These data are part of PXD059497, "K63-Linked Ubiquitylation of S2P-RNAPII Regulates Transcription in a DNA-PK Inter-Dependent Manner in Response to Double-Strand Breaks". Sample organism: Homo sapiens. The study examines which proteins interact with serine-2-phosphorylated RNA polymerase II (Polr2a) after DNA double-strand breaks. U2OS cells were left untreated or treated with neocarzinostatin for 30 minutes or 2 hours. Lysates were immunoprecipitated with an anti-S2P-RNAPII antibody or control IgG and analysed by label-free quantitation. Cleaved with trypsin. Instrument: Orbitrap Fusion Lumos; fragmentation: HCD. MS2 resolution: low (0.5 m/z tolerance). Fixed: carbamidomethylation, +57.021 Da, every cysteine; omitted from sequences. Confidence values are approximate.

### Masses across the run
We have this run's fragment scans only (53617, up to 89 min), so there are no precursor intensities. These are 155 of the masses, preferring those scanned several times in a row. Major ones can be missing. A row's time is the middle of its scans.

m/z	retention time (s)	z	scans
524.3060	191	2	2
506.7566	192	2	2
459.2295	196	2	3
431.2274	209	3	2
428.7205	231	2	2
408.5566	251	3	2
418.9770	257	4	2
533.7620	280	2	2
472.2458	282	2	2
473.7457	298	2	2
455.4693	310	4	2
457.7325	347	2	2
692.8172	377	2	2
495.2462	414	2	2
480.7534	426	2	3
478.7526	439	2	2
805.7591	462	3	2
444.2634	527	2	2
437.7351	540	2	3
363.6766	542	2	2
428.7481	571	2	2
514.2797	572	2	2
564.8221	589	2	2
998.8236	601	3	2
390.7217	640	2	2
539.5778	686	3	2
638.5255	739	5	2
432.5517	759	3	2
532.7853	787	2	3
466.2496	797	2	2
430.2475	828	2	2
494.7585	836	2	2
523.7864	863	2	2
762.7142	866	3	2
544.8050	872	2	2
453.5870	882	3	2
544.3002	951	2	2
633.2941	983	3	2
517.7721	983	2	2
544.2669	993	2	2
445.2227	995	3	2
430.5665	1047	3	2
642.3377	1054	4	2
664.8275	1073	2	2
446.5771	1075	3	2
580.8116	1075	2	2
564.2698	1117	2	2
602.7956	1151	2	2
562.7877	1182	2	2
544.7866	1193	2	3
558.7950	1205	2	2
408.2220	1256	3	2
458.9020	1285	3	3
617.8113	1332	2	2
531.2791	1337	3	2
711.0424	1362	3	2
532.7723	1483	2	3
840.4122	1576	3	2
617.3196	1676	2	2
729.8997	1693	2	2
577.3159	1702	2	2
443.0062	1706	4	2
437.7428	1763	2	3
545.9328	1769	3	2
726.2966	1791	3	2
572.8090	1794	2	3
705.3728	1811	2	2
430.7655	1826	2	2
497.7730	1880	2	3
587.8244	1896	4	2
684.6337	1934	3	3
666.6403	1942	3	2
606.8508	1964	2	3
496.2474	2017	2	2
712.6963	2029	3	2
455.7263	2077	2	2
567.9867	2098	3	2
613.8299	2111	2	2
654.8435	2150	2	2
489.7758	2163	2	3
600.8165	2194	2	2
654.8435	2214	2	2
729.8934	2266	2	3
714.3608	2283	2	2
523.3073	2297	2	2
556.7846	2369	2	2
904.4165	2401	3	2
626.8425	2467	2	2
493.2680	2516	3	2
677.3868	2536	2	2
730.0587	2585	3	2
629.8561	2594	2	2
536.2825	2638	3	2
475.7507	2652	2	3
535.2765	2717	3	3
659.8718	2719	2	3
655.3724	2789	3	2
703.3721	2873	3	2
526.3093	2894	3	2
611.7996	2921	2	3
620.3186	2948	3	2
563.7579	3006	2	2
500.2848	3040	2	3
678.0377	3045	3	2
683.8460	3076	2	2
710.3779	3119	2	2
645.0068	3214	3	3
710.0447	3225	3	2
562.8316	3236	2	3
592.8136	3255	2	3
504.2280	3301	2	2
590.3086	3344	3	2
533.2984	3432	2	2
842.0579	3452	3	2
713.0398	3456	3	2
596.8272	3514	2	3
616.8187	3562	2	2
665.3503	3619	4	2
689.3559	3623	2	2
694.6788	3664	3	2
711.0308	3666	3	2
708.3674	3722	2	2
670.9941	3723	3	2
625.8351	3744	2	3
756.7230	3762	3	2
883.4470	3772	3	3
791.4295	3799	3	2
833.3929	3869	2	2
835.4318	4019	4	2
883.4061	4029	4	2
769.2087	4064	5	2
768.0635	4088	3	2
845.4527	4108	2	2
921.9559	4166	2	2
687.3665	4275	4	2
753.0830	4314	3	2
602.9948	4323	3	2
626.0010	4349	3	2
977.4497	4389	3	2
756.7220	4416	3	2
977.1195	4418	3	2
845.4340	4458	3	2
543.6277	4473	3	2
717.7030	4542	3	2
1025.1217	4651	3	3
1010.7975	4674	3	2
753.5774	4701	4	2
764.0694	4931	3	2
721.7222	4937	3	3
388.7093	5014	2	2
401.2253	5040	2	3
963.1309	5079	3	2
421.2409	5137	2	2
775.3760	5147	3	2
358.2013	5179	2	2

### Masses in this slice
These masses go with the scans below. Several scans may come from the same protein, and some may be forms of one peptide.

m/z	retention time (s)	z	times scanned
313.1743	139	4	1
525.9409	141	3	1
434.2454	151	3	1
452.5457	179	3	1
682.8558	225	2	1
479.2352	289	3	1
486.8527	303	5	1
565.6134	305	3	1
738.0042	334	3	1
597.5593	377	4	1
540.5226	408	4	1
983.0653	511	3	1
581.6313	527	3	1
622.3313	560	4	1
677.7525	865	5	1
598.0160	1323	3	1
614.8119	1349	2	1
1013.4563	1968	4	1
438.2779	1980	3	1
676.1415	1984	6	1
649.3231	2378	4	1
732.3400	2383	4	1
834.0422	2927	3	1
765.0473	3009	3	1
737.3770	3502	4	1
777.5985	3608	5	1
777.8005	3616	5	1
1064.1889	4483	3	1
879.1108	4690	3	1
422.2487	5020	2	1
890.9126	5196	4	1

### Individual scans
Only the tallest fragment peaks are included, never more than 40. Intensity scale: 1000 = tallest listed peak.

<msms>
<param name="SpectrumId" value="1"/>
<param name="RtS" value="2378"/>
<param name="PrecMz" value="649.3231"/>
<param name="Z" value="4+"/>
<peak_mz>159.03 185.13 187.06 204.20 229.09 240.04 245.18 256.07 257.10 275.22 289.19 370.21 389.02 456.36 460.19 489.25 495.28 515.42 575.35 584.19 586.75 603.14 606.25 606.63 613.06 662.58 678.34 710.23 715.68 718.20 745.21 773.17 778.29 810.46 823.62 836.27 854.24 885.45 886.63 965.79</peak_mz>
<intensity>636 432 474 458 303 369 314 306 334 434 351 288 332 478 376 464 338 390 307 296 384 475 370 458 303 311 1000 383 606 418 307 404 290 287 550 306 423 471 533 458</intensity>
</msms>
Peptide call: FPDENFKLKHYGPGWVSMANAGK with an M+1 precursor
Assignment confidence: very high
Source protein: Peptidyl-prolyl cis-trans isomerase B (PPIB, P23284)
Peaks accounted for: 204.20: y_2 +GK, 275.22: y_3 +A, 460.19: y_5 +AN, 678.34: y_7 +SM, 245.18: b_2 +FP, 489.25: b_4 +DE, 606.63: b_15^3, 778.29: b_13-H2O^2 or y_21-NH3^3, 159.03: immonium W

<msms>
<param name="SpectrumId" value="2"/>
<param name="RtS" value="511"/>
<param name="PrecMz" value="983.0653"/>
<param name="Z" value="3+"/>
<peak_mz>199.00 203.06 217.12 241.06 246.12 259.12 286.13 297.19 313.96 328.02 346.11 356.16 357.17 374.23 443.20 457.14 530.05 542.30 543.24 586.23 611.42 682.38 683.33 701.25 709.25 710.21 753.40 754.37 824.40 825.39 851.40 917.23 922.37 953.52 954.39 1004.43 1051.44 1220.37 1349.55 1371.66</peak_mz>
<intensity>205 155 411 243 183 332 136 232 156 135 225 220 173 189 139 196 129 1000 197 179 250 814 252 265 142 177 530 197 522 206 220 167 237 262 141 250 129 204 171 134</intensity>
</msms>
Peptide call: AEKQEDSESSEEESDSEEAAAS[Phospho]PAQVK
Assignment confidence: very high
Source protein: Treacle protein (TCOF1, Q13428)
Peaks accounted for: 246.12: y_2 +VK, 374.23: y_3 +Q, 542.30: y_5 +PA, 709.25: y_6 +S[Phospho], 851.40: y_8 +AA, 922.37: y_9 +A, 1051.44: y_10 +E, 457.14: b_4, 586.23: b_5 +E, 701.25: b_6 +D, 917.23: b_8 +SE, 1220.37: b_11 +SSE, 1349.55: b_12 +E, 356.16: y_3-H2O, 682.38: y_7-H3PO4, 753.40: y_8-H3PO4, 824.40: y_9-H3PO4, 1371.66: y_14-H3PO4, 953.52: y_10-H3PO4 or y_26-H2O^3, 1004.43: b_9 or b_18-H2O^2, 543.24: y_5 iso1, 683.33: y_7-H3PO4 iso1, 754.37: y_8-H3PO4 iso1, 825.39: y_9-H3PO4 iso1

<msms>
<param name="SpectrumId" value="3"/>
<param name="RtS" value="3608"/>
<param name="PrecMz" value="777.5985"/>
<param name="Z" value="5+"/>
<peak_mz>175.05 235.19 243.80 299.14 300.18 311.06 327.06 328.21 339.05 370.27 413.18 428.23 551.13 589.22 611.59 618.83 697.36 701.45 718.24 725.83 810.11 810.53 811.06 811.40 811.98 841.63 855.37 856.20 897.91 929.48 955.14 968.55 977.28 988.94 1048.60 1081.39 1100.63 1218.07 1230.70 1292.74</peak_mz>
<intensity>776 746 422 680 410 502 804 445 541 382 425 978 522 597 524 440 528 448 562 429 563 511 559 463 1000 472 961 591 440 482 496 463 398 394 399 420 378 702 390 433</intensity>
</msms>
Peptide call: SGGHLMNLKYYVSPSDLLDDKTASPIILHENNVSR
Assignment confidence: high
Source protein: Mediator of RNA polymerase II transcription subunit 1 (MED1, Q15648)
Peaks accounted for: 175.05: y_1 +R, 589.22: y_5, 718.24: y_6 +E, 855.37: y_7 +H, 428.23: y_7^2, 968.55: y_8 +L, 1081.39: y_9 +I, 955.14: y_17^2, 339.05: b_4, 551.13: b_10^2, 988.94: b_18^2, 725.83: b_13^2 or y_13^2, 1218.07: b_22^2 or y_22^2, 856.20: y_7 iso1

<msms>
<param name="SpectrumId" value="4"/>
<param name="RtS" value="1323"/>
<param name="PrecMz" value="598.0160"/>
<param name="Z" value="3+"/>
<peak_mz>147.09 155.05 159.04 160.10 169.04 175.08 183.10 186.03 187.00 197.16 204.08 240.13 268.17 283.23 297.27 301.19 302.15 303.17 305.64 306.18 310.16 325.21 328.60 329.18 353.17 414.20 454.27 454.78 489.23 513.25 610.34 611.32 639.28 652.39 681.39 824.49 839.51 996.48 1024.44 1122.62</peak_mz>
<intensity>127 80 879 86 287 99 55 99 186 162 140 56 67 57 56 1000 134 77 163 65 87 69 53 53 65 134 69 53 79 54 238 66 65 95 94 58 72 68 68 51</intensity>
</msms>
Peptide call: SVPVKGSLGQGTAPVLPGK
Assignment confidence: very high
Source protein: Treacle protein (TCOF1, Q13428)
Peaks accounted for: 147.09: y_1 +K, 204.08: y_2 +G, 301.19: y_3 +P, 414.20: y_4 +L, 513.25: y_5 +V, 610.34: y_6 +P, 305.64: y_6^2, 681.39: y_7 +A, 839.51: y_9 +GT, 1024.44: y_11 +GQ, 187.00: b_2 +SV, 186.03: y_2-H2O, 283.23: y_3-H2O, 169.04: b_2-H2O, 159.04: a_2, 611.32: y_6 iso1

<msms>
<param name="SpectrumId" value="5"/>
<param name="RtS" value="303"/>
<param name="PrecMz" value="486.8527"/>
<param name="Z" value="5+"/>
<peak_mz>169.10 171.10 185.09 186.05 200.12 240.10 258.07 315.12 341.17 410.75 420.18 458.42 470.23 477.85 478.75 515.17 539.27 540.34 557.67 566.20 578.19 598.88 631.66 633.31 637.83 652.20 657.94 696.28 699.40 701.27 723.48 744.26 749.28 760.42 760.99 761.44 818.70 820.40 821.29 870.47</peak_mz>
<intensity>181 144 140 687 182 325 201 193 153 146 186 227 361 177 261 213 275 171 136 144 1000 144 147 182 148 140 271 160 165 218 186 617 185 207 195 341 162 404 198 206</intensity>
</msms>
Peptide call: AVAAQEEPDKEGKEKPHAGVSPR
Assignment confidence: high
Source protein: Lysine-specific demethylase 9 (RSBN1, Q5VWQ0)
Peaks accounted for: 458.42: y_4, 515.17: y_5 +G, 723.48: y_7 +HA, 820.40: y_8 +P, 410.75: y_8^2, 539.27: y_10^2 +EK, 696.28: y_13^2 +EGK, 760.42: y_14^2 +K, 578.19: y_16^3 +PD, 171.10: b_2 +AV, 699.40: b_7, 341.17: y_3-H2O, 821.29: y_8 iso1

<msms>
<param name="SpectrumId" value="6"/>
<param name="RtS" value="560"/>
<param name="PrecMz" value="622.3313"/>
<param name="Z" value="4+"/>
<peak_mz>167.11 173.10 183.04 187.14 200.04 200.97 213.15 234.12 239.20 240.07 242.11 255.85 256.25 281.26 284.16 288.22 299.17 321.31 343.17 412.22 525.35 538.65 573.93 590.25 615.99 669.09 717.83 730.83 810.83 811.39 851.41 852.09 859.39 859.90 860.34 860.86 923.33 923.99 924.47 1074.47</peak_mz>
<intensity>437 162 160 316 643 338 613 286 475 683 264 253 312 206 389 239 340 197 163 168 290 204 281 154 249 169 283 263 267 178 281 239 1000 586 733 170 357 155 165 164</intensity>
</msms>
Peptide call: AKVTLQKPGESSGEGLRPQMASSK
Assignment confidence: high
Source protein: Mediator of RNA polymerase II transcription subunit 1 (MED1, Q15648)
Peaks accounted for: 234.12: y_2 +SK, 1074.47: y_10, 717.83: y_14^2, 810.83: y_16^2 +GE, 859.39: y_17^2 +P, 615.99: y_18^3 +K, 200.04: b_2 +AK, 299.17: b_3 +V, 183.04: b_2-NH3, 281.26: b_3-H2O, 321.31: y_3 or b_6^2, 923.33: y_18^2 or b_9

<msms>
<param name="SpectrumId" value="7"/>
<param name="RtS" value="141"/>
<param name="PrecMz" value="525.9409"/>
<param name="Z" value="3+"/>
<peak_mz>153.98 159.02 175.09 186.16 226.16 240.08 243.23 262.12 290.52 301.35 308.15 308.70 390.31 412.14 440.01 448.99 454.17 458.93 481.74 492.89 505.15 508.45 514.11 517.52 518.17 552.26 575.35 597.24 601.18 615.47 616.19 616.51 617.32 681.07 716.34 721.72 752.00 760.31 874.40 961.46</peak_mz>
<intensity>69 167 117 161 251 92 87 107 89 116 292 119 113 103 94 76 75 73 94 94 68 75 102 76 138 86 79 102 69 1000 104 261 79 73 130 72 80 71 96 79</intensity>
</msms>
Peptide call: TGGKEAASGTTPQKSR
Assignment confidence: very high
Source protein: Treacle protein (TCOF1, Q13428)
Peaks accounted for: 175.09: y_1 +R, 262.12: y_2 +S, 390.31: y_3 +K, 518.17: y_4 +Q, 615.47: y_5 +P, 716.34: y_6 +T, 874.40: y_8 +GT, 552.26: y_11^2 +AAS, 681.07: y_13^2 +KE, 454.17: y_13^3, 159.02: b_2 +TG, 308.15: b_7^2 or y_5^2, 597.24: b_7-H2O or y_5-H2O

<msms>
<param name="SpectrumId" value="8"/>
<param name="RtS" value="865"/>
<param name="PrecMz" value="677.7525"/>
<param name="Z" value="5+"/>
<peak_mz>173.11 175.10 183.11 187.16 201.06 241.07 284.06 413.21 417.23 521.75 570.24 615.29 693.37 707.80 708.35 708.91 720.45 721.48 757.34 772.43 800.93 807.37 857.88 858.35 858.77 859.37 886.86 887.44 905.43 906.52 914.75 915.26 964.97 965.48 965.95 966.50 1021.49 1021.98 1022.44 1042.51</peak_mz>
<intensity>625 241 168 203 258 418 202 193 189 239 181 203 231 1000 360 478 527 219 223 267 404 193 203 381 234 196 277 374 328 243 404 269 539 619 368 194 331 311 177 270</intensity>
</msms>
Peptide call: ISDGKKQEGPATQVDSAVGTLPATSPQSTSVQAK with an M+1 precursor
Assignment confidence: moderate
Source protein: a variant or close relative of Treacle protein (TCOF1, Q13428), if the peptide is right
Peaks accounted for: 720.45: y_7, 201.06: b_2 +IS, 187.16: b_4^2 +DG, 757.34: b_7 +KKQ, 1042.51: b_21^2, 615.29: y_6-H2O, 183.11: b_2-H2O, 173.11: a_2, 721.48: y_7 iso1

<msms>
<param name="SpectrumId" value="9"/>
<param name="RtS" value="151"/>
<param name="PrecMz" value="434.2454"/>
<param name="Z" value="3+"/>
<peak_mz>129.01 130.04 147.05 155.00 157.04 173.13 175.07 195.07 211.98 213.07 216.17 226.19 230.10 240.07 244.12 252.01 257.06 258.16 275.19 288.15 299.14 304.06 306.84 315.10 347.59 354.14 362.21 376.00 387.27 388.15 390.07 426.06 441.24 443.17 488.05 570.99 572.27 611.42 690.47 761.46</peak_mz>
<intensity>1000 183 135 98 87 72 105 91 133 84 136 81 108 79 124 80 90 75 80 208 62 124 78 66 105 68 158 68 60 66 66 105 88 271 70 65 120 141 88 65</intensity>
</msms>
Peptide call: KQEGPATQVSKK
Assignment confidence: very high
Source protein: Treacle protein (TCOF1, Q13428)
Peaks accounted for: 147.05: y_1 +K, 275.19: y_2 +K, 362.21: y_3 +S, 690.47: y_6 +TQV, 761.46: y_7 +A, 257.06: b_2 +KQ, 443.17: b_4 +EG, 611.42: b_6 +PA, 572.27: y_5-NH3, 240.07: b_2-NH3, 129.01: b_2^2 or y_1-H2O

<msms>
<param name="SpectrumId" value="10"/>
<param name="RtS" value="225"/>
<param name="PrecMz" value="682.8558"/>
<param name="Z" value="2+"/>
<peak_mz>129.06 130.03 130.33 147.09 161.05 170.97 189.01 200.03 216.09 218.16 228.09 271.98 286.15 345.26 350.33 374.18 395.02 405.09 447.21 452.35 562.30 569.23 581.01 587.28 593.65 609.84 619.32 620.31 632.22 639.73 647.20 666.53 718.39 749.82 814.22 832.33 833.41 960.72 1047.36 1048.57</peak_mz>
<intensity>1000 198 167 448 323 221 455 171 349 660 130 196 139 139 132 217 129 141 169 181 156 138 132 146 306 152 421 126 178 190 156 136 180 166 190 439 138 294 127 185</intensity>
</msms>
Peptide call: TSESKNVGSTGVAK
Assignment confidence: very high
Source protein: Mediator of RNA polymerase II transcription subunit 1 (MED1, Q15648)
Peaks accounted for: 147.09: y_1 +K, 218.16: y_2 +A, 374.18: y_4 +GV, 562.30: y_6 +ST, 619.32: y_7 +G, 718.39: y_8 +V, 832.33: y_9 +N, 632.22: y_13^2, 189.01: b_2 +TS, 405.09: b_4 +ES, 647.20: b_6 +KN, 1048.57: b_11, 609.84: b_13^2 +VA, 129.06: y_1-H2O, 200.03: y_2-H2O, 170.97: b_2-H2O, 161.05: a_2, 620.31: y_7 iso1, 833.41: y_9 iso1

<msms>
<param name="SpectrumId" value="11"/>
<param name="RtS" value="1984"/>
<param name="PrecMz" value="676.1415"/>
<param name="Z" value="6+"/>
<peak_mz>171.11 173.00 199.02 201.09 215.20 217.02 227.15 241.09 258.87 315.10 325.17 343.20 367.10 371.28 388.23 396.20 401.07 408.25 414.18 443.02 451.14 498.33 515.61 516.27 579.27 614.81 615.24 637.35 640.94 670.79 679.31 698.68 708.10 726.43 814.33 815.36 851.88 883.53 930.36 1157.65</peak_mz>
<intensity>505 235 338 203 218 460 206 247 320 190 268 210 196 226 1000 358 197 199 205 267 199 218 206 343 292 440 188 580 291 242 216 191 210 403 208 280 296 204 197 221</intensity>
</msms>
Peptide call: AVATAAQAQTGPEEDSGSSEEESDSEEEAETLAQVKPSGK with an M+2 precursor
Assignment confidence: high
Source protein: Treacle protein (TCOF1, Q13428)
Peaks accounted for: 388.23: y_4, 516.27: y_5 +K, 258.87: y_5^2, 1157.65: y_11, 579.27: y_11^2, 614.81: y_12^2 +A, 679.31: y_13^2 +E, 851.88: y_16^2 +SEE, 171.11: b_2 +AV, 343.20: b_4 +AT, 414.18: b_5 +A, 371.28: y_4-NH3, 498.33: y_5-H2O, 726.43: y_7-NH3, 325.17: b_4-H2O, 396.20: b_5-H2O

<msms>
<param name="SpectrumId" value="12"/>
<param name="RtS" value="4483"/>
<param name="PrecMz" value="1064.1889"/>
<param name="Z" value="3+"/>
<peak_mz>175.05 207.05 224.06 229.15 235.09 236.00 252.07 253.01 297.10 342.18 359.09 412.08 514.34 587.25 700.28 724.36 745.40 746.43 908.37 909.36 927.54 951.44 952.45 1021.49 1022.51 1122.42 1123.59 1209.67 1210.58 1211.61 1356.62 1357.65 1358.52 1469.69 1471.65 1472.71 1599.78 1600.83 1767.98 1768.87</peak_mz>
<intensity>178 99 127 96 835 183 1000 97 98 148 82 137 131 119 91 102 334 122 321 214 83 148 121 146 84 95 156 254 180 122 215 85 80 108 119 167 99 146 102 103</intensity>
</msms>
Peptide call: NHPMLMNLLKDNPAQDFSTLYGSSPLER with an M+2 precursor
Assignment confidence: high
Source protein: Mediator of RNA polymerase II transcription subunit 1 (MED1, Q15648)
Peaks accounted for: 175.05: y_1 +R, 514.34: y_4 +PLE, 745.40: y_7 +GSS, 908.37: y_8 +Y, 1021.49: y_9 +L, 1122.42: y_10 +T, 1209.67: y_11 +S, 1356.62: y_12 +F, 1471.65: y_13 +D, 1599.78: y_14 +Q, 1469.69: y_26^2, 252.07: b_2 +NH, 297.10: b_5^2 +PML, 724.36: b_6 +M, 951.44: b_8 +NL, 235.09: b_2-NH3, 224.06: a_2, 746.43: y_7 iso1, 909.36: y_8 iso1, 1022.51: y_9 iso1, 1210.58: y_11 iso1, 1357.65: y_12 iso1

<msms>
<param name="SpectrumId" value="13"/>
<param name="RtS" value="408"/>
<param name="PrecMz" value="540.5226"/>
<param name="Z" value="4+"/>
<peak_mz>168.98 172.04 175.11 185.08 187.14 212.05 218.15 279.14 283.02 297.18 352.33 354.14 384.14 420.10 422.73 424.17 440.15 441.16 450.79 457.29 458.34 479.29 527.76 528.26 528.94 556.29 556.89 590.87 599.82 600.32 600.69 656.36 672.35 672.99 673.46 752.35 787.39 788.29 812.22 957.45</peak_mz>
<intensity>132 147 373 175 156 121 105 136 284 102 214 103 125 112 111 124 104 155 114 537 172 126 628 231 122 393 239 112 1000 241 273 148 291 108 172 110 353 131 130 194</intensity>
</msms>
Peptide call: EGNGTSNSTLSGPGLDSKPGKR
Assignment confidence: very high
Source protein: Mediator of RNA polymerase II transcription subunit 1 (MED1, Q15648)
Peaks accounted for: 175.11: y_1 +R, 457.29: y_4 +PGK, 672.35: y_6 +SK, 787.39: y_7 +D, 450.79: y_8^2 +L, 957.45: y_9 +G, 479.29: y_9^2, 527.76: y_10^2 +P, 556.29: y_11^2 +G, 599.82: y_12^2 +S, 656.36: y_13^2 +L, 187.14: b_2 +EG, 590.87: y_12-H2O^2, 168.98: b_2-H2O, 283.02: b_3-H2O, 441.16: b_5-H2O, 458.34: y_4 iso1, 788.29: y_7 iso1

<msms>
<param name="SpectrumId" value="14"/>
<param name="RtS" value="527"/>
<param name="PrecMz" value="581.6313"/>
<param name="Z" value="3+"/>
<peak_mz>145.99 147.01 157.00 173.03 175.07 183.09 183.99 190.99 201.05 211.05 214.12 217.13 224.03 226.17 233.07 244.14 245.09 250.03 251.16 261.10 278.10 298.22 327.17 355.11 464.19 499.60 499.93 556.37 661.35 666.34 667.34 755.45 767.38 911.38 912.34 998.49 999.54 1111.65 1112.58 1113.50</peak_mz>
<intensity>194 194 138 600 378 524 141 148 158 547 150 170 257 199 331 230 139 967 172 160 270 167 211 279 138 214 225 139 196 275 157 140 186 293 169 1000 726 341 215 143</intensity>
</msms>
Peptide call: NYGSPLISGSTPKHER
Assignment confidence: very high
Source protein: Mediator of RNA polymerase II transcription subunit 1 (MED1, Q15648)
Peaks accounted for: 175.07: y_1 +R, 666.34: y_5, 767.38: y_6 +T, 911.38: y_8 +GS, 998.49: y_9 +S, 499.93: y_9^2, 1111.65: y_10 +I, 556.37: y_10^2, 661.35: y_12^2 +PL, 278.10: b_2 +NY, 157.00: y_1-H2O, 261.10: b_2-NH3, 250.03: a_2, 667.34: y_5 iso1, 912.34: y_8 iso1, 999.54: y_9 iso1, 1112.58: y_10 iso1

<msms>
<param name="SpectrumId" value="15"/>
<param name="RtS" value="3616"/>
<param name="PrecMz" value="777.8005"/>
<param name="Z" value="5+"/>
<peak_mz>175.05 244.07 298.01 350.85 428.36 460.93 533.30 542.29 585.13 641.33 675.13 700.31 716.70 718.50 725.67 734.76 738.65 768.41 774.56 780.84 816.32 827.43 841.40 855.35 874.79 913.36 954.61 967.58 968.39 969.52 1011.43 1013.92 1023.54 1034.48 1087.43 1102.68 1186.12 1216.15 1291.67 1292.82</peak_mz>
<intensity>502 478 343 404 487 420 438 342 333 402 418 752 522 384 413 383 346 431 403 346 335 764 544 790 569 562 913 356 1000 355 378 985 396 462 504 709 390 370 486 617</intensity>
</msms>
Peptide call: SGGHLMNLKYYVSPSDLLDDKTASPIILHENNVSR with an M+1 precursor
Assignment confidence: high
Source protein: Mediator of RNA polymerase II transcription subunit 1 (MED1, Q15648)
Peaks accounted for: 175.05: y_1 +R, 718.50: y_6, 855.35: y_7 +H, 428.36: y_7^2, 968.39: y_8 +L, 1291.67: y_11 +PII, 1011.43: y_18^2, 841.40: y_23^3, 969.52: y_8 iso1

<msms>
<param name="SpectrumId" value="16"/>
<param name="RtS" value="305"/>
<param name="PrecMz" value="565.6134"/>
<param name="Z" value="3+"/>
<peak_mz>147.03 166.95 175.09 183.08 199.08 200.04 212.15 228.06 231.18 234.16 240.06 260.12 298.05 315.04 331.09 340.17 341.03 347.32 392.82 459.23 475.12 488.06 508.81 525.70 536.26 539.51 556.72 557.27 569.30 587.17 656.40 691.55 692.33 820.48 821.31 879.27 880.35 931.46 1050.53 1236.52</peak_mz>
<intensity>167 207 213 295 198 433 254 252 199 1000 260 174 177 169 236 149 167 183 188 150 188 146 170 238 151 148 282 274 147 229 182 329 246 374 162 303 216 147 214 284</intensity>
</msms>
Peptide call: MKAQGETEESEKLSK
Assignment confidence: very high
Source protein: Mediator of RNA polymerase II transcription subunit 1 (MED1, Q15648)
Peaks accounted for: 147.03: y_1 +K, 234.16: y_2 +S, 347.32: y_3 +L, 691.55: y_6 +SEK, 820.48: y_7 +E, 1050.53: y_9 +TE, 525.70: y_9^2, 1236.52: y_11 +GE, 260.12: b_2 +MK, 331.09: b_3 +A, 459.23: b_4 +Q, 488.06: b_13^3, 475.12: y_8^2 or y_4, 821.31: y_7 iso1

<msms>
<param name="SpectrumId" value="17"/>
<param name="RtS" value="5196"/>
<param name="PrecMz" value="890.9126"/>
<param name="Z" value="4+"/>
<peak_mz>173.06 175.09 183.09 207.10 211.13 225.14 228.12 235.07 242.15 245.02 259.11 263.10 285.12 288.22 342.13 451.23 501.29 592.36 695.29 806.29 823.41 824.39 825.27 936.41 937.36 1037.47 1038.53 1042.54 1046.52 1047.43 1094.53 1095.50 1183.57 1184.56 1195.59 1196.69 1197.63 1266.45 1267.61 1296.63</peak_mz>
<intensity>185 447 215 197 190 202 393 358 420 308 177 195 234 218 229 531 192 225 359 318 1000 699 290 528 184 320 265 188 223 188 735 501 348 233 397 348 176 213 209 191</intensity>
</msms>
Peptide call: LNGTDPEDVIRNAFACFDEEATGTIQEDYLR with an M+1 precursor
Assignment confidence: high
Source protein: Myosin regulatory light chain 12A (MYL12A, P19105) (or a close relative)
Peaks accounted for: 175.09: y_1 +R, 288.22: y_2 +L, 451.23: y_3 +Y, 695.29: y_5 +ED, 823.41: y_6 +Q, 936.41: y_7 +I, 1037.47: y_8 +T, 1094.53: y_9 +G, 1195.59: y_10 +T, 228.12: b_2 +LN, 285.12: b_3 +G, 501.29: b_5 +TD, 211.13: b_2-NH3, 1296.63: a_12, 937.36: y_7 iso1, 1038.53: y_8 iso1, 1095.50: y_9 iso1, 1196.69: y_10 iso1

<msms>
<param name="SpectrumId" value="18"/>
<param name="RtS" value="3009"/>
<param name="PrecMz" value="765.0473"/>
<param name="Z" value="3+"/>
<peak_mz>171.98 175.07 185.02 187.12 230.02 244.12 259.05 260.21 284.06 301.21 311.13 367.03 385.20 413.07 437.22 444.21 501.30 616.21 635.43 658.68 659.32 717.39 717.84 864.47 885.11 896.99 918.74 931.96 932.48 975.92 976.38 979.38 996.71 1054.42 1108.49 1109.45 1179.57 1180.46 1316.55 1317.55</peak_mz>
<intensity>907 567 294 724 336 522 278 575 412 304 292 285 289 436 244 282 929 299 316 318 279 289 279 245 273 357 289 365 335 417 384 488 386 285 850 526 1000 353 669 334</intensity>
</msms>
Peptide call: ITKDVICFHAEDFTDVVQR
Assignment confidence: very high
Source protein: Lysine-specific demethylase 9 (RSBN1, Q5VWQ0)
Peaks accounted for: 175.07: y_1 +R, 501.30: y_4 +VVQ, 616.21: y_5 +D, 717.39: y_6 +T, 864.47: y_7 +F, 979.38: y_8 +D, 1108.49: y_9 +E, 1179.57: y_10 +A, 1316.55: y_11 +H, 658.68: y_11^2, 918.74: y_15^2, 975.92: y_16^2 +D, 896.99: b_15^2, 385.20: y_3-NH3, 187.12: a_2, 1109.45: y_9 iso1, 1180.46: y_10 iso1, 1317.55: y_11 iso1

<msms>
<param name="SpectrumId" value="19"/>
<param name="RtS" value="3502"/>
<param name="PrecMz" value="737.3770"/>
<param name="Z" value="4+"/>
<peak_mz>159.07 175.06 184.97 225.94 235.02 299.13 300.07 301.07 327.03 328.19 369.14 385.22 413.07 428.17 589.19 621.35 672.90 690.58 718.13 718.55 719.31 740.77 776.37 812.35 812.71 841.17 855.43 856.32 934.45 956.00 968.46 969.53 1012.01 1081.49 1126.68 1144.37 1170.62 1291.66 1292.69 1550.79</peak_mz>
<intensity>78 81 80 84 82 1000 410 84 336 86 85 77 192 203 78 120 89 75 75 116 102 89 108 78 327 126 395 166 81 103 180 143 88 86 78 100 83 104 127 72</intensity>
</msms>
Relative to scan 3, the neutral mass is about 937.48 Da lighter. Shared peaks include that scan's y_1, y_5, y_6, y_7, y_7^2, y_8 and y_9.
Peptide call: YYVSPSDLLDDKTASPIILHENNVSR
Assignment confidence: high
Source protein: Mediator of RNA polymerase II transcription subunit 1 (MED1, Q15648)
Peaks accounted for: 175.06: y_1 +R, 589.19: y_5, 718.55: y_6 +E, 855.43: y_7 +H, 428.17: y_7^2, 968.46: y_8 +L, 1081.49: y_9 +I, 1291.66: y_11 +PI, 1550.79: y_14 +TAS, 1012.01: y_18^2, 841.17: y_23^3, 327.03: b_2 +YY, 812.35: b_7, 1170.62: b_21-H2O^2, 299.13: a_2, 740.77: b_13-H2O^2 or b_13-NH3^2, 856.32: y_7 iso1

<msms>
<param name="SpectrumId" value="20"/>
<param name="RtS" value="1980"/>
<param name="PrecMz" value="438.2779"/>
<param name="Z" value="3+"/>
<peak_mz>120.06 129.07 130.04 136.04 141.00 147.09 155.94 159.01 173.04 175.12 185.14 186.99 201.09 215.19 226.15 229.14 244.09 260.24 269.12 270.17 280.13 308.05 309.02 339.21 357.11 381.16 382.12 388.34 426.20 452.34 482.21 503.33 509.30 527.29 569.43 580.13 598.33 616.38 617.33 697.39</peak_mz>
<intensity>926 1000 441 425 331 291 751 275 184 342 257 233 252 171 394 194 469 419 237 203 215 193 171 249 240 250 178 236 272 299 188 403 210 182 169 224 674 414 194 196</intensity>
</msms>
Peptide call: KPSLTAVIDKLK
Assignment confidence: very high
Source protein: Mediator of RNA polymerase II transcription subunit 1 (MED1, Q15648)
Peaks accounted for: 147.09: y_1 +K, 260.24: y_2 +L, 388.34: y_3 +K, 503.33: y_4 +D, 616.38: y_5 +I, 226.15: b_2 +KP, 426.20: b_4 +SL, 598.33: b_6 +TA, 697.39: b_7 +V, 129.07: y_1-H2O, 509.30: b_5-H2O, 527.29: b_5 or b_10^2, 617.33: y_5 iso1

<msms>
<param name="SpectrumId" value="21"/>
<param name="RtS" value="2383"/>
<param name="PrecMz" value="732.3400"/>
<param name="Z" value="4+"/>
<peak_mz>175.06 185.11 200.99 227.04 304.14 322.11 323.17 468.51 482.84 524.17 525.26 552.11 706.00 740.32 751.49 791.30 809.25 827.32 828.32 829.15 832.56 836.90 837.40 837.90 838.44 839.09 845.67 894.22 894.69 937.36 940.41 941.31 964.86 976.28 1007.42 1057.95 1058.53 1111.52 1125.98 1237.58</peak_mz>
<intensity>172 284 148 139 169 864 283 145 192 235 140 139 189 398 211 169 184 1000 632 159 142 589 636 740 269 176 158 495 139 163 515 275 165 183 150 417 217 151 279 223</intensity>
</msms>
Peptide call: YKTYHGDVFSTSSESPSIISSESDFR
Assignment confidence: high
Source protein: Tyrosine-protein phosphatase non-receptor type 13 (PTPN13, Q12923)
Peaks accounted for: 175.06: y_1 +R, 322.11: y_2 +F, 524.17: y_4 +SD, 740.32: y_6 +SE, 827.32: y_7 +S, 940.41: y_8 +I, 1237.58: y_11 +PSI, 791.30: y_22^3, 482.84: b_8^2, 1111.52: b_9 +F, 894.22: b_16^2, 937.36: b_17^2 +S, 304.14: y_2-H2O, 809.25: y_7-H2O, 837.40: a_7, 845.67: b_15^2 or y_23^3, 828.32: y_7 iso1, 941.31: y_8 iso1

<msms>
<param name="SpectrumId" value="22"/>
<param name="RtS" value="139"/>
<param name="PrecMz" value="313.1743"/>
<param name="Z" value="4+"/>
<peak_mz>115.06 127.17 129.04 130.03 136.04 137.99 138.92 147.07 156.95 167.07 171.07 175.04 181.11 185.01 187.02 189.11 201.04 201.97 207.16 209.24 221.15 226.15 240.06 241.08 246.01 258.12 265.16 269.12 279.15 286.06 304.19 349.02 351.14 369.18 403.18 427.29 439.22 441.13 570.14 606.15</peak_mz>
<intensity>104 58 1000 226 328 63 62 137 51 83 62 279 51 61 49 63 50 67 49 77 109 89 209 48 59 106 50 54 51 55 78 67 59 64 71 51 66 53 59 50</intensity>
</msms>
Peptide call: KVVDTTKESSR
Assignment confidence: high
Source protein: Treacle protein (TCOF1, Q13428)
Peaks accounted for: 175.04: y_1 +R, 240.06: y_4^2 +ESS, 115.06: b_2^2 +KV, 258.12: b_7^3

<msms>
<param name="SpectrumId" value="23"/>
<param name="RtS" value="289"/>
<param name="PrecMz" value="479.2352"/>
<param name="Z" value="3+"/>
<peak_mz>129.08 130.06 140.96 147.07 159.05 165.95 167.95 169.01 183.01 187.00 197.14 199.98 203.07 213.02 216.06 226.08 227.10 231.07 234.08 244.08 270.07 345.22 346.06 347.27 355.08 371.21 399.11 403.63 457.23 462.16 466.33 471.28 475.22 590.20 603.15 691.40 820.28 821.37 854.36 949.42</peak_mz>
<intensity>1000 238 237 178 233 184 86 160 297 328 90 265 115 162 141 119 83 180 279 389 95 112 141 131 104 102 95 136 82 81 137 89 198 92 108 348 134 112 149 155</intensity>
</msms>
Compared with scan 16, this peptide measures about 259.13 Da lighter. The peaks in common include that scan's y_1, y_2, y_6 and y_7. Shifted by that mass: scan 16's b_4 to 199.98 (b_2 here).
Peptide call: AQGETEESEKLSK
Assignment confidence: very high
Source protein: Mediator of RNA polymerase II transcription subunit 1 (MED1, Q15648)
Peaks accounted for: 147.07: y_1 +K, 234.08: y_2 +S, 691.40: y_6, 346.06: y_6^2, 820.28: y_7 +E, 949.42: y_8 +E, 590.20: y_10^2 +ET, 199.98: b_2 +AQ, 244.08: b_5^2 +GET, 129.08: y_1-H2O, 216.06: y_2-H2O, 457.23: y_4-H2O, 183.01: b_2-NH3, 475.22: y_4 or y_8^2

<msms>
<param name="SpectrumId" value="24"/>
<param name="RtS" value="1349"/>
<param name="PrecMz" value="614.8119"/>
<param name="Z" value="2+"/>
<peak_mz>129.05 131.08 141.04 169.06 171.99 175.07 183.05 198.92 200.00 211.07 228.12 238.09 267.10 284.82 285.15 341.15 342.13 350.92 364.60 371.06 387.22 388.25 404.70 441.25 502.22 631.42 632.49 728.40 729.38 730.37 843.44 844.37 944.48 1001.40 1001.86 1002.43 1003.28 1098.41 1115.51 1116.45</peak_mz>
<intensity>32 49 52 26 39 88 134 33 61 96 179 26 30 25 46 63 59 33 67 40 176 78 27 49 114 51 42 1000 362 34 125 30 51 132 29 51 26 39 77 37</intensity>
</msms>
Peptide call: LNGTDPEDVIR
Assignment confidence: very high
Source protein: Myosin regulatory light chain 12A (MYL12A, P19105) (or a close relative)
Peaks accounted for: 175.07: y_1 +R, 387.22: y_3 +VI, 502.22: y_4 +D, 631.42: y_5 +E, 728.40: y_6 +P, 364.60: y_6^2, 843.44: y_7 +D, 944.48: y_8 +T, 1001.40: y_9 +G, 1115.51: y_10 +N, 228.12: b_2 +LN, 285.15: b_3 +G, 1098.41: y_10-NH3, 211.07: b_2-NH3, 267.10: b_3-H2O, 729.38: y_6 iso1, 844.37: y_7 iso1, 1116.45: y_10 iso1

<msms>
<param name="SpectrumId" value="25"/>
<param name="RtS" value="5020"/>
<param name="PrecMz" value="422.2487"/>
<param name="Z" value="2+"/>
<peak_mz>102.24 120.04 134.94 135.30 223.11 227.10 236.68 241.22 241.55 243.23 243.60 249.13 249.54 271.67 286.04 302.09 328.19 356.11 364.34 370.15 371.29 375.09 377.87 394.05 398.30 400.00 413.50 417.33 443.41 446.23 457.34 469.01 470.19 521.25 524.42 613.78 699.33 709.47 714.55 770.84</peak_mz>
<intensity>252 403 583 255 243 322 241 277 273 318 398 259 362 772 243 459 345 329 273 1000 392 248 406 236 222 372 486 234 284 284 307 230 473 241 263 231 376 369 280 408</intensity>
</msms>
Peptide call: no reliable match

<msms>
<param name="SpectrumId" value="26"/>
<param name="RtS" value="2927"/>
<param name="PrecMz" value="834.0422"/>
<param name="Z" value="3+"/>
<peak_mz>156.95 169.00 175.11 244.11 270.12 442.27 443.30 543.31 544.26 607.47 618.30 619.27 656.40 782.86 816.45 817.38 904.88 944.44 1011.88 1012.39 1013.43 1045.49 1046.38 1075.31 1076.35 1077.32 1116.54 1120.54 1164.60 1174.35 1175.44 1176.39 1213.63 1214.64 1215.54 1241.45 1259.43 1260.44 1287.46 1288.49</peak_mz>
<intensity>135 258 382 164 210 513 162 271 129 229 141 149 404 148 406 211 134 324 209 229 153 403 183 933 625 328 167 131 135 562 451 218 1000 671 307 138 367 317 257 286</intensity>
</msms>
Peptide call: SSSSESEDEDVIPATQCLTPGIR plus a sodium ion in place of a proton (+21.982 Da), site not determined
Assignment confidence: high
Source protein: Treacle protein (TCOF1, Q13428)
Peaks accounted for: 442.27: y_4, 543.31: y_5 +T, 656.40: y_6 +L, 816.45: y_7 +C, 944.44: y_8 +Q, 1045.49: y_9 +T, 1116.54: y_10 +A, 1213.63: y_11 +P, 607.47: y_11^2, 1012.39: y_18^2, 1075.31: b_10, 1174.35: b_11 +V, 1287.46: b_12 +I, 270.12: y_2-H2O, 244.11: b_3-H2O, 156.95: b_2-H2O or y_1-H2O, 175.11: y_1 or b_2, 443.30: y_4 iso1, 544.26: y_5 iso1, 817.38: y_7 iso1, 1046.38: y_9 iso1, 1076.35: b_10 iso1, 1175.44: b_11 iso1, 1214.64: y_11 iso1

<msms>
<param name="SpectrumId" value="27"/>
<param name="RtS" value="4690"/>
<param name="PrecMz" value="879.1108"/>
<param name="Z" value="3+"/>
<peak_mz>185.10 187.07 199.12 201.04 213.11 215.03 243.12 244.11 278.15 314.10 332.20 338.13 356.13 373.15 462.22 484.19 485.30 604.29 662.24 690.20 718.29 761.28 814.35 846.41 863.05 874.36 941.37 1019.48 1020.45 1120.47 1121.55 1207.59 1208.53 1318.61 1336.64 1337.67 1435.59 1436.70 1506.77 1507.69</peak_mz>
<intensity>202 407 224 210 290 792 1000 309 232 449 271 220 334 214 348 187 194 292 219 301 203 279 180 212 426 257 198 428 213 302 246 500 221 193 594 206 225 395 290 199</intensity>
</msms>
Peptide call: ELLELEALSMAVESTGTAKAEAESR
Assignment confidence: very high
Source protein: Major vault protein (MVP, Q14764)
Peaks accounted for: 462.22: y_4, 662.24: y_6 +AE, 1019.48: y_10, 1120.47: y_11 +T, 1207.59: y_12 +S, 604.29: y_12^2, 1336.64: y_13 +E, 1435.59: y_14 +V, 718.29: y_14^2, 1506.77: y_15 +A, 863.05: y_17^2 +SM, 243.12: b_2 +EL, 356.13: b_3 +L, 485.30: b_4 +E, 373.15: y_3-H2O, 1318.61: y_13-H2O, 338.13: b_3-H2O, 215.03: a_2, 1020.45: y_10 iso1, 1121.55: y_11 iso1, 1208.53: y_12 iso1, 1337.67: y_13 iso1, 1507.69: y_15 iso1

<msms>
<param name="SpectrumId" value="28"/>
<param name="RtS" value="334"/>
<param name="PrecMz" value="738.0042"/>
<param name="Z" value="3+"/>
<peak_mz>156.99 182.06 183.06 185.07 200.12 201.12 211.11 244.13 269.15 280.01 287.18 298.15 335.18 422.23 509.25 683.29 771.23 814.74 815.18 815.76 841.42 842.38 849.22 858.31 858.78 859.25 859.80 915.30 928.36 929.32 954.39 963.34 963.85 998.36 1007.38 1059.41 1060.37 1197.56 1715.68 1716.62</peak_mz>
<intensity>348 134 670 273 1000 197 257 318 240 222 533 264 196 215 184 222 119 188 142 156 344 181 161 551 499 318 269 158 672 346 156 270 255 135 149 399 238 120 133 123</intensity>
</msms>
Peptide call: AKSPISSGSGGSHMSGTSSSSGMK
Assignment confidence: very high
Source protein: Mediator of RNA polymerase II transcription subunit 1 (MED1, Q15648)
Peaks accounted for: 335.18: y_3 +GMK, 422.23: y_4 +S, 509.25: y_5 +S, 683.29: y_7 +SS, 841.42: y_9 +GT, 928.36: y_10 +S, 1059.41: y_11 +M, 771.23: y_17^2, 814.74: y_18^2 +S, 1715.68: y_19 +S, 858.31: y_19^2, 915.30: y_20^2 +I, 963.34: y_21^2 +P, 1007.38: y_22^2 +S, 200.12: b_2 +AK, 287.18: b_3 +S, 954.39: y_21-H2O^2, 182.06: b_2-H2O, 183.06: b_2-NH3, 269.15: b_3-H2O, 842.38: y_9 iso1, 929.32: y_10 iso1, 1060.37: y_11 iso1, 1716.62: y_19 iso1

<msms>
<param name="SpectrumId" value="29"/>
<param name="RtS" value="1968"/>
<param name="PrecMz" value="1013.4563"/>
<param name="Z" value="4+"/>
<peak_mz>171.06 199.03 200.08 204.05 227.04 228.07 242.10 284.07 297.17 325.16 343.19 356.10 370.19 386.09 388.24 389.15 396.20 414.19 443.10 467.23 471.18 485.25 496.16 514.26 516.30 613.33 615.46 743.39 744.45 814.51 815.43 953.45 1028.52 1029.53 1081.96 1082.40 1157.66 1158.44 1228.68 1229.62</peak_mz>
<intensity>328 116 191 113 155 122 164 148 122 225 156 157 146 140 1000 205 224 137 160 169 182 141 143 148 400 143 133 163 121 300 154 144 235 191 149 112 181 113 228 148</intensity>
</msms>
Peptide call: AVATAAQAQTGPEEDSGSSEEESDSEEEAETLAQVKPSGK with an M+1 precursor
Assignment confidence: high
Source protein: Treacle protein (TCOF1, Q13428)
Peaks accounted for: 204.05: y_2 +GK, 388.24: y_4 +PS, 516.30: y_5 +K, 615.46: y_6 +V, 743.39: y_7 +Q, 814.51: y_8 +A, 1028.52: y_10 +TL, 1157.66: y_11 +E, 1228.68: y_12 +A, 1081.96: y_20^2, 171.06: b_2 +AV, 242.10: b_3 +A, 343.19: b_4 +T, 414.19: b_5 +A, 485.25: b_6 +A, 613.33: b_7 +Q, 370.19: y_4-H2O, 325.16: b_4-H2O, 396.20: b_5-H2O, 467.23: b_6-H2O, 953.45: b_11-NH3 or y_18^2, 389.15: y_4 iso1, 815.43: y_8 iso1, 1029.53: y_10 iso1, 1229.62: y_12 iso1

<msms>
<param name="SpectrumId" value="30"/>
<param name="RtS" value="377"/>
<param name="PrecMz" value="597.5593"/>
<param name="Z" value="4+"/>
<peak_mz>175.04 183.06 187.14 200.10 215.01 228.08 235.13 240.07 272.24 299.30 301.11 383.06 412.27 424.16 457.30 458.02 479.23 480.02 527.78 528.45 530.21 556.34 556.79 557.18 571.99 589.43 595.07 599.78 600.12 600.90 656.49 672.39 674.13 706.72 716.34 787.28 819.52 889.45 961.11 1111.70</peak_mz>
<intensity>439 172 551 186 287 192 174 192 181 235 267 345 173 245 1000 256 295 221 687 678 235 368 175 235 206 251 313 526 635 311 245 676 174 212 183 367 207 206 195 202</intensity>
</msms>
Against scan 13, the neutral mass is about 228.15 Da heavier. The peaks in common include that scan's y_1, y_4, y_6, y_7, y_10^2, y_11^2, y_12^2 and y_13^2.
Peptide call: VKEGN[Deamidated]GTSNSTLSGPGLDSKPGKR
Assignment confidence: moderate
Lower-ranked matches: VKEGNGTSN[Deamidated]STLSGPGLDSKPGKR (very low)
The peaks do not settle the modification site.
Source protein: Mediator of RNA polymerase II transcription subunit 1 (MED1, Q15648)
Peaks accounted for (first sequence): 175.04: y_1 +R, 457.30: y_4 +PGK, 672.39: y_6 +SK, 787.28: y_7 +D, 527.78: y_10^2 +PGL, 1111.70: y_11 +G, 556.34: y_11^2, 600.12: y_12^2 +S, 656.49: y_13^2 +L, 228.08: b_2 +VK, 595.07: b_12^2, 200.10: a_2, 479.23: y_9^2 or b_10-H2O^2, 706.72: y_14^2 or b_15-H2O^2

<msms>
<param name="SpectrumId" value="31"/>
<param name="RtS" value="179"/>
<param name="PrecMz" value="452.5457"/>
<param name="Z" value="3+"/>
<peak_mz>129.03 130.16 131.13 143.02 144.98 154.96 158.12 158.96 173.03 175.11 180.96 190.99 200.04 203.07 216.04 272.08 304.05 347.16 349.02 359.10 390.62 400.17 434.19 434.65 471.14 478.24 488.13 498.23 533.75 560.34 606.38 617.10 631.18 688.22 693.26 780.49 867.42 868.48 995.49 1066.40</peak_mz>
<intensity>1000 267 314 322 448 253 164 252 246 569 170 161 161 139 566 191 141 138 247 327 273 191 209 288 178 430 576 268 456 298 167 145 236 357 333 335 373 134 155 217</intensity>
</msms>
Peptide call: ASMAGASSSKESSR
Assignment confidence: very high
Source protein: Treacle protein (TCOF1, Q13428)
Peaks accounted for: 175.11: y_1 +R, 349.02: y_3 +SS, 478.24: y_4 +E, 606.38: y_5 +K, 693.26: y_6 +S, 347.16: y_6^2, 780.49: y_7 +S, 390.62: y_7^2, 867.42: y_8 +S, 434.65: y_8^2, 995.49: y_10 +GA, 498.23: y_10^2, 1066.40: y_11 +A, 533.75: y_11^2, 158.96: b_2 +AS, 158.12: y_1-NH3, 272.08: b_3-H2O, 471.14: b_6-H2O, 131.13: a_2, 400.17: b_5-H2O or y_12^3, 868.48: y_8 iso1

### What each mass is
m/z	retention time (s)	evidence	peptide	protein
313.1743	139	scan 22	KVVDTTKESSR	TCOF1
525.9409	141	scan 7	TGGKEAASGTTPQKSR	TCOF1
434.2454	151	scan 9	KQEGPATQVSKK	TCOF1
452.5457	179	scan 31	ASMAGASSSKESSR	TCOF1
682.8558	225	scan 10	TSESKNVGSTGVAK	MED1
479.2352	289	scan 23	AQGETEESEKLSK	MED1
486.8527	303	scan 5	AVAAQEEPDKEGKEKPHAGVSPR	RSBN1
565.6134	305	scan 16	MKAQGETEESEKLSK	MED1
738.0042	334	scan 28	AKSPISSGSGGSHMSGTSSSSGMK	MED1
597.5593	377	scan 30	VKEGN[Deamidated]GTSNSTLSGPGLDSKPGKR (site uncertain)	MED1
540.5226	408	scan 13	EGNGTSNSTLSGPGLDSKPGKR	MED1
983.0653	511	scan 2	AEKQEDSESSEEESDSEEAAAS[Phospho]PAQVK	TCOF1
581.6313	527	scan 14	NYGSPLISGSTPKHER	MED1
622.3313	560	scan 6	AKVTLQKPGESSGEGLRPQMASSK	MED1
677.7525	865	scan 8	ISDGKKQEGPATQVDSAVGTLPATSPQSTSVQAK with an M+1 precursor (uncertain)	a variant or close relative of TCOF1, if the peptide is right
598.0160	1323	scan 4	SVPVKGSLGQGTAPVLPGK	TCOF1
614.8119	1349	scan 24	LNGTDPEDVIR	MYL12A (or a close relative)
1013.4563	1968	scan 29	AVATAAQAQTGPEEDSGSSEEESDSEEEAETLAQVKPSGK with an M+1 precursor	TCOF1
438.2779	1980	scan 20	KPSLTAVIDKLK	MED1
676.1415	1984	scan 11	AVATAAQAQTGPEEDSGSSEEESDSEEEAETLAQVKPSGK with an M+2 precursor	TCOF1
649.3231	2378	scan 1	FPDENFKLKHYGPGWVSMANAGK with an M+1 precursor	PPIB
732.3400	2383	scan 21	YKTYHGDVFSTSSESPSIISSESDFR	PTPN13
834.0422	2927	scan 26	SSSSESEDEDVIPATQCLTPGIR plus a sodium ion in place of a proton (+21.982 Da), site not determined	TCOF1
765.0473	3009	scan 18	ITKDVICFHAEDFTDVVQR	RSBN1
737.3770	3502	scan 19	YYVSPSDLLDDKTASPIILHENNVSR	MED1
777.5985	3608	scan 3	SGGHLMNLKYYVSPSDLLDDKTASPIILHENNVSR	MED1
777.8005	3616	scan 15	SGGHLMNLKYYVSPSDLLDDKTASPIILHENNVSR with an M+1 precursor	MED1
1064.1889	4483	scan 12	NHPMLMNLLKDNPAQDFSTLYGSSPLER with an M+2 precursor	MED1
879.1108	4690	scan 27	ELLELEALSMAVESTGTAKAEAESR	MVP
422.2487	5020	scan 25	not assigned	-
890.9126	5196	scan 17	LNGTDPEDVIRNAFACFDEEATGTIQEDYLR with an M+1 precursor	MYL12A (or a close relative)

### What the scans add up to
- Scans 2, 4, 7, 9, 11, 22, 26, 29 and 31: 8 peptides of Treacle protein (TCOF1, Q13428). These scans cover residues 728-746, 756-782, 853-892, 996-1018, 1035-1048, 1054-1065, 1260-1275 and 1329-1339 of its 1488 residues. Scan 8 may belong here too.
- Scans 3, 6, 10, 12, 13, 14, 15, 16, 19, 20, 23, 28 and 30: 12 peptides of Mediator of RNA polymerase II transcription subunit 1 (MED1, Q15648). These scans cover residues 1-15, 215-249, 641-668, 972-995, 1221-1244, 1300-1311, 1378-1391 and 1406-1445 of its 1581 residues.
- Scans 5 and 18: 2 peptides of Lysine-specific demethylase 9 (RSBN1, Q5VWQ0). These scans cover residues 61-83 and 615-633 of its 802 residues.
- Scans 17 and 24: 2 peptides of Myosin regulatory light chain 12A (MYL12A, P19105). These scans cover residues 93-123 of its 171 residues. Each could also come from a close relative.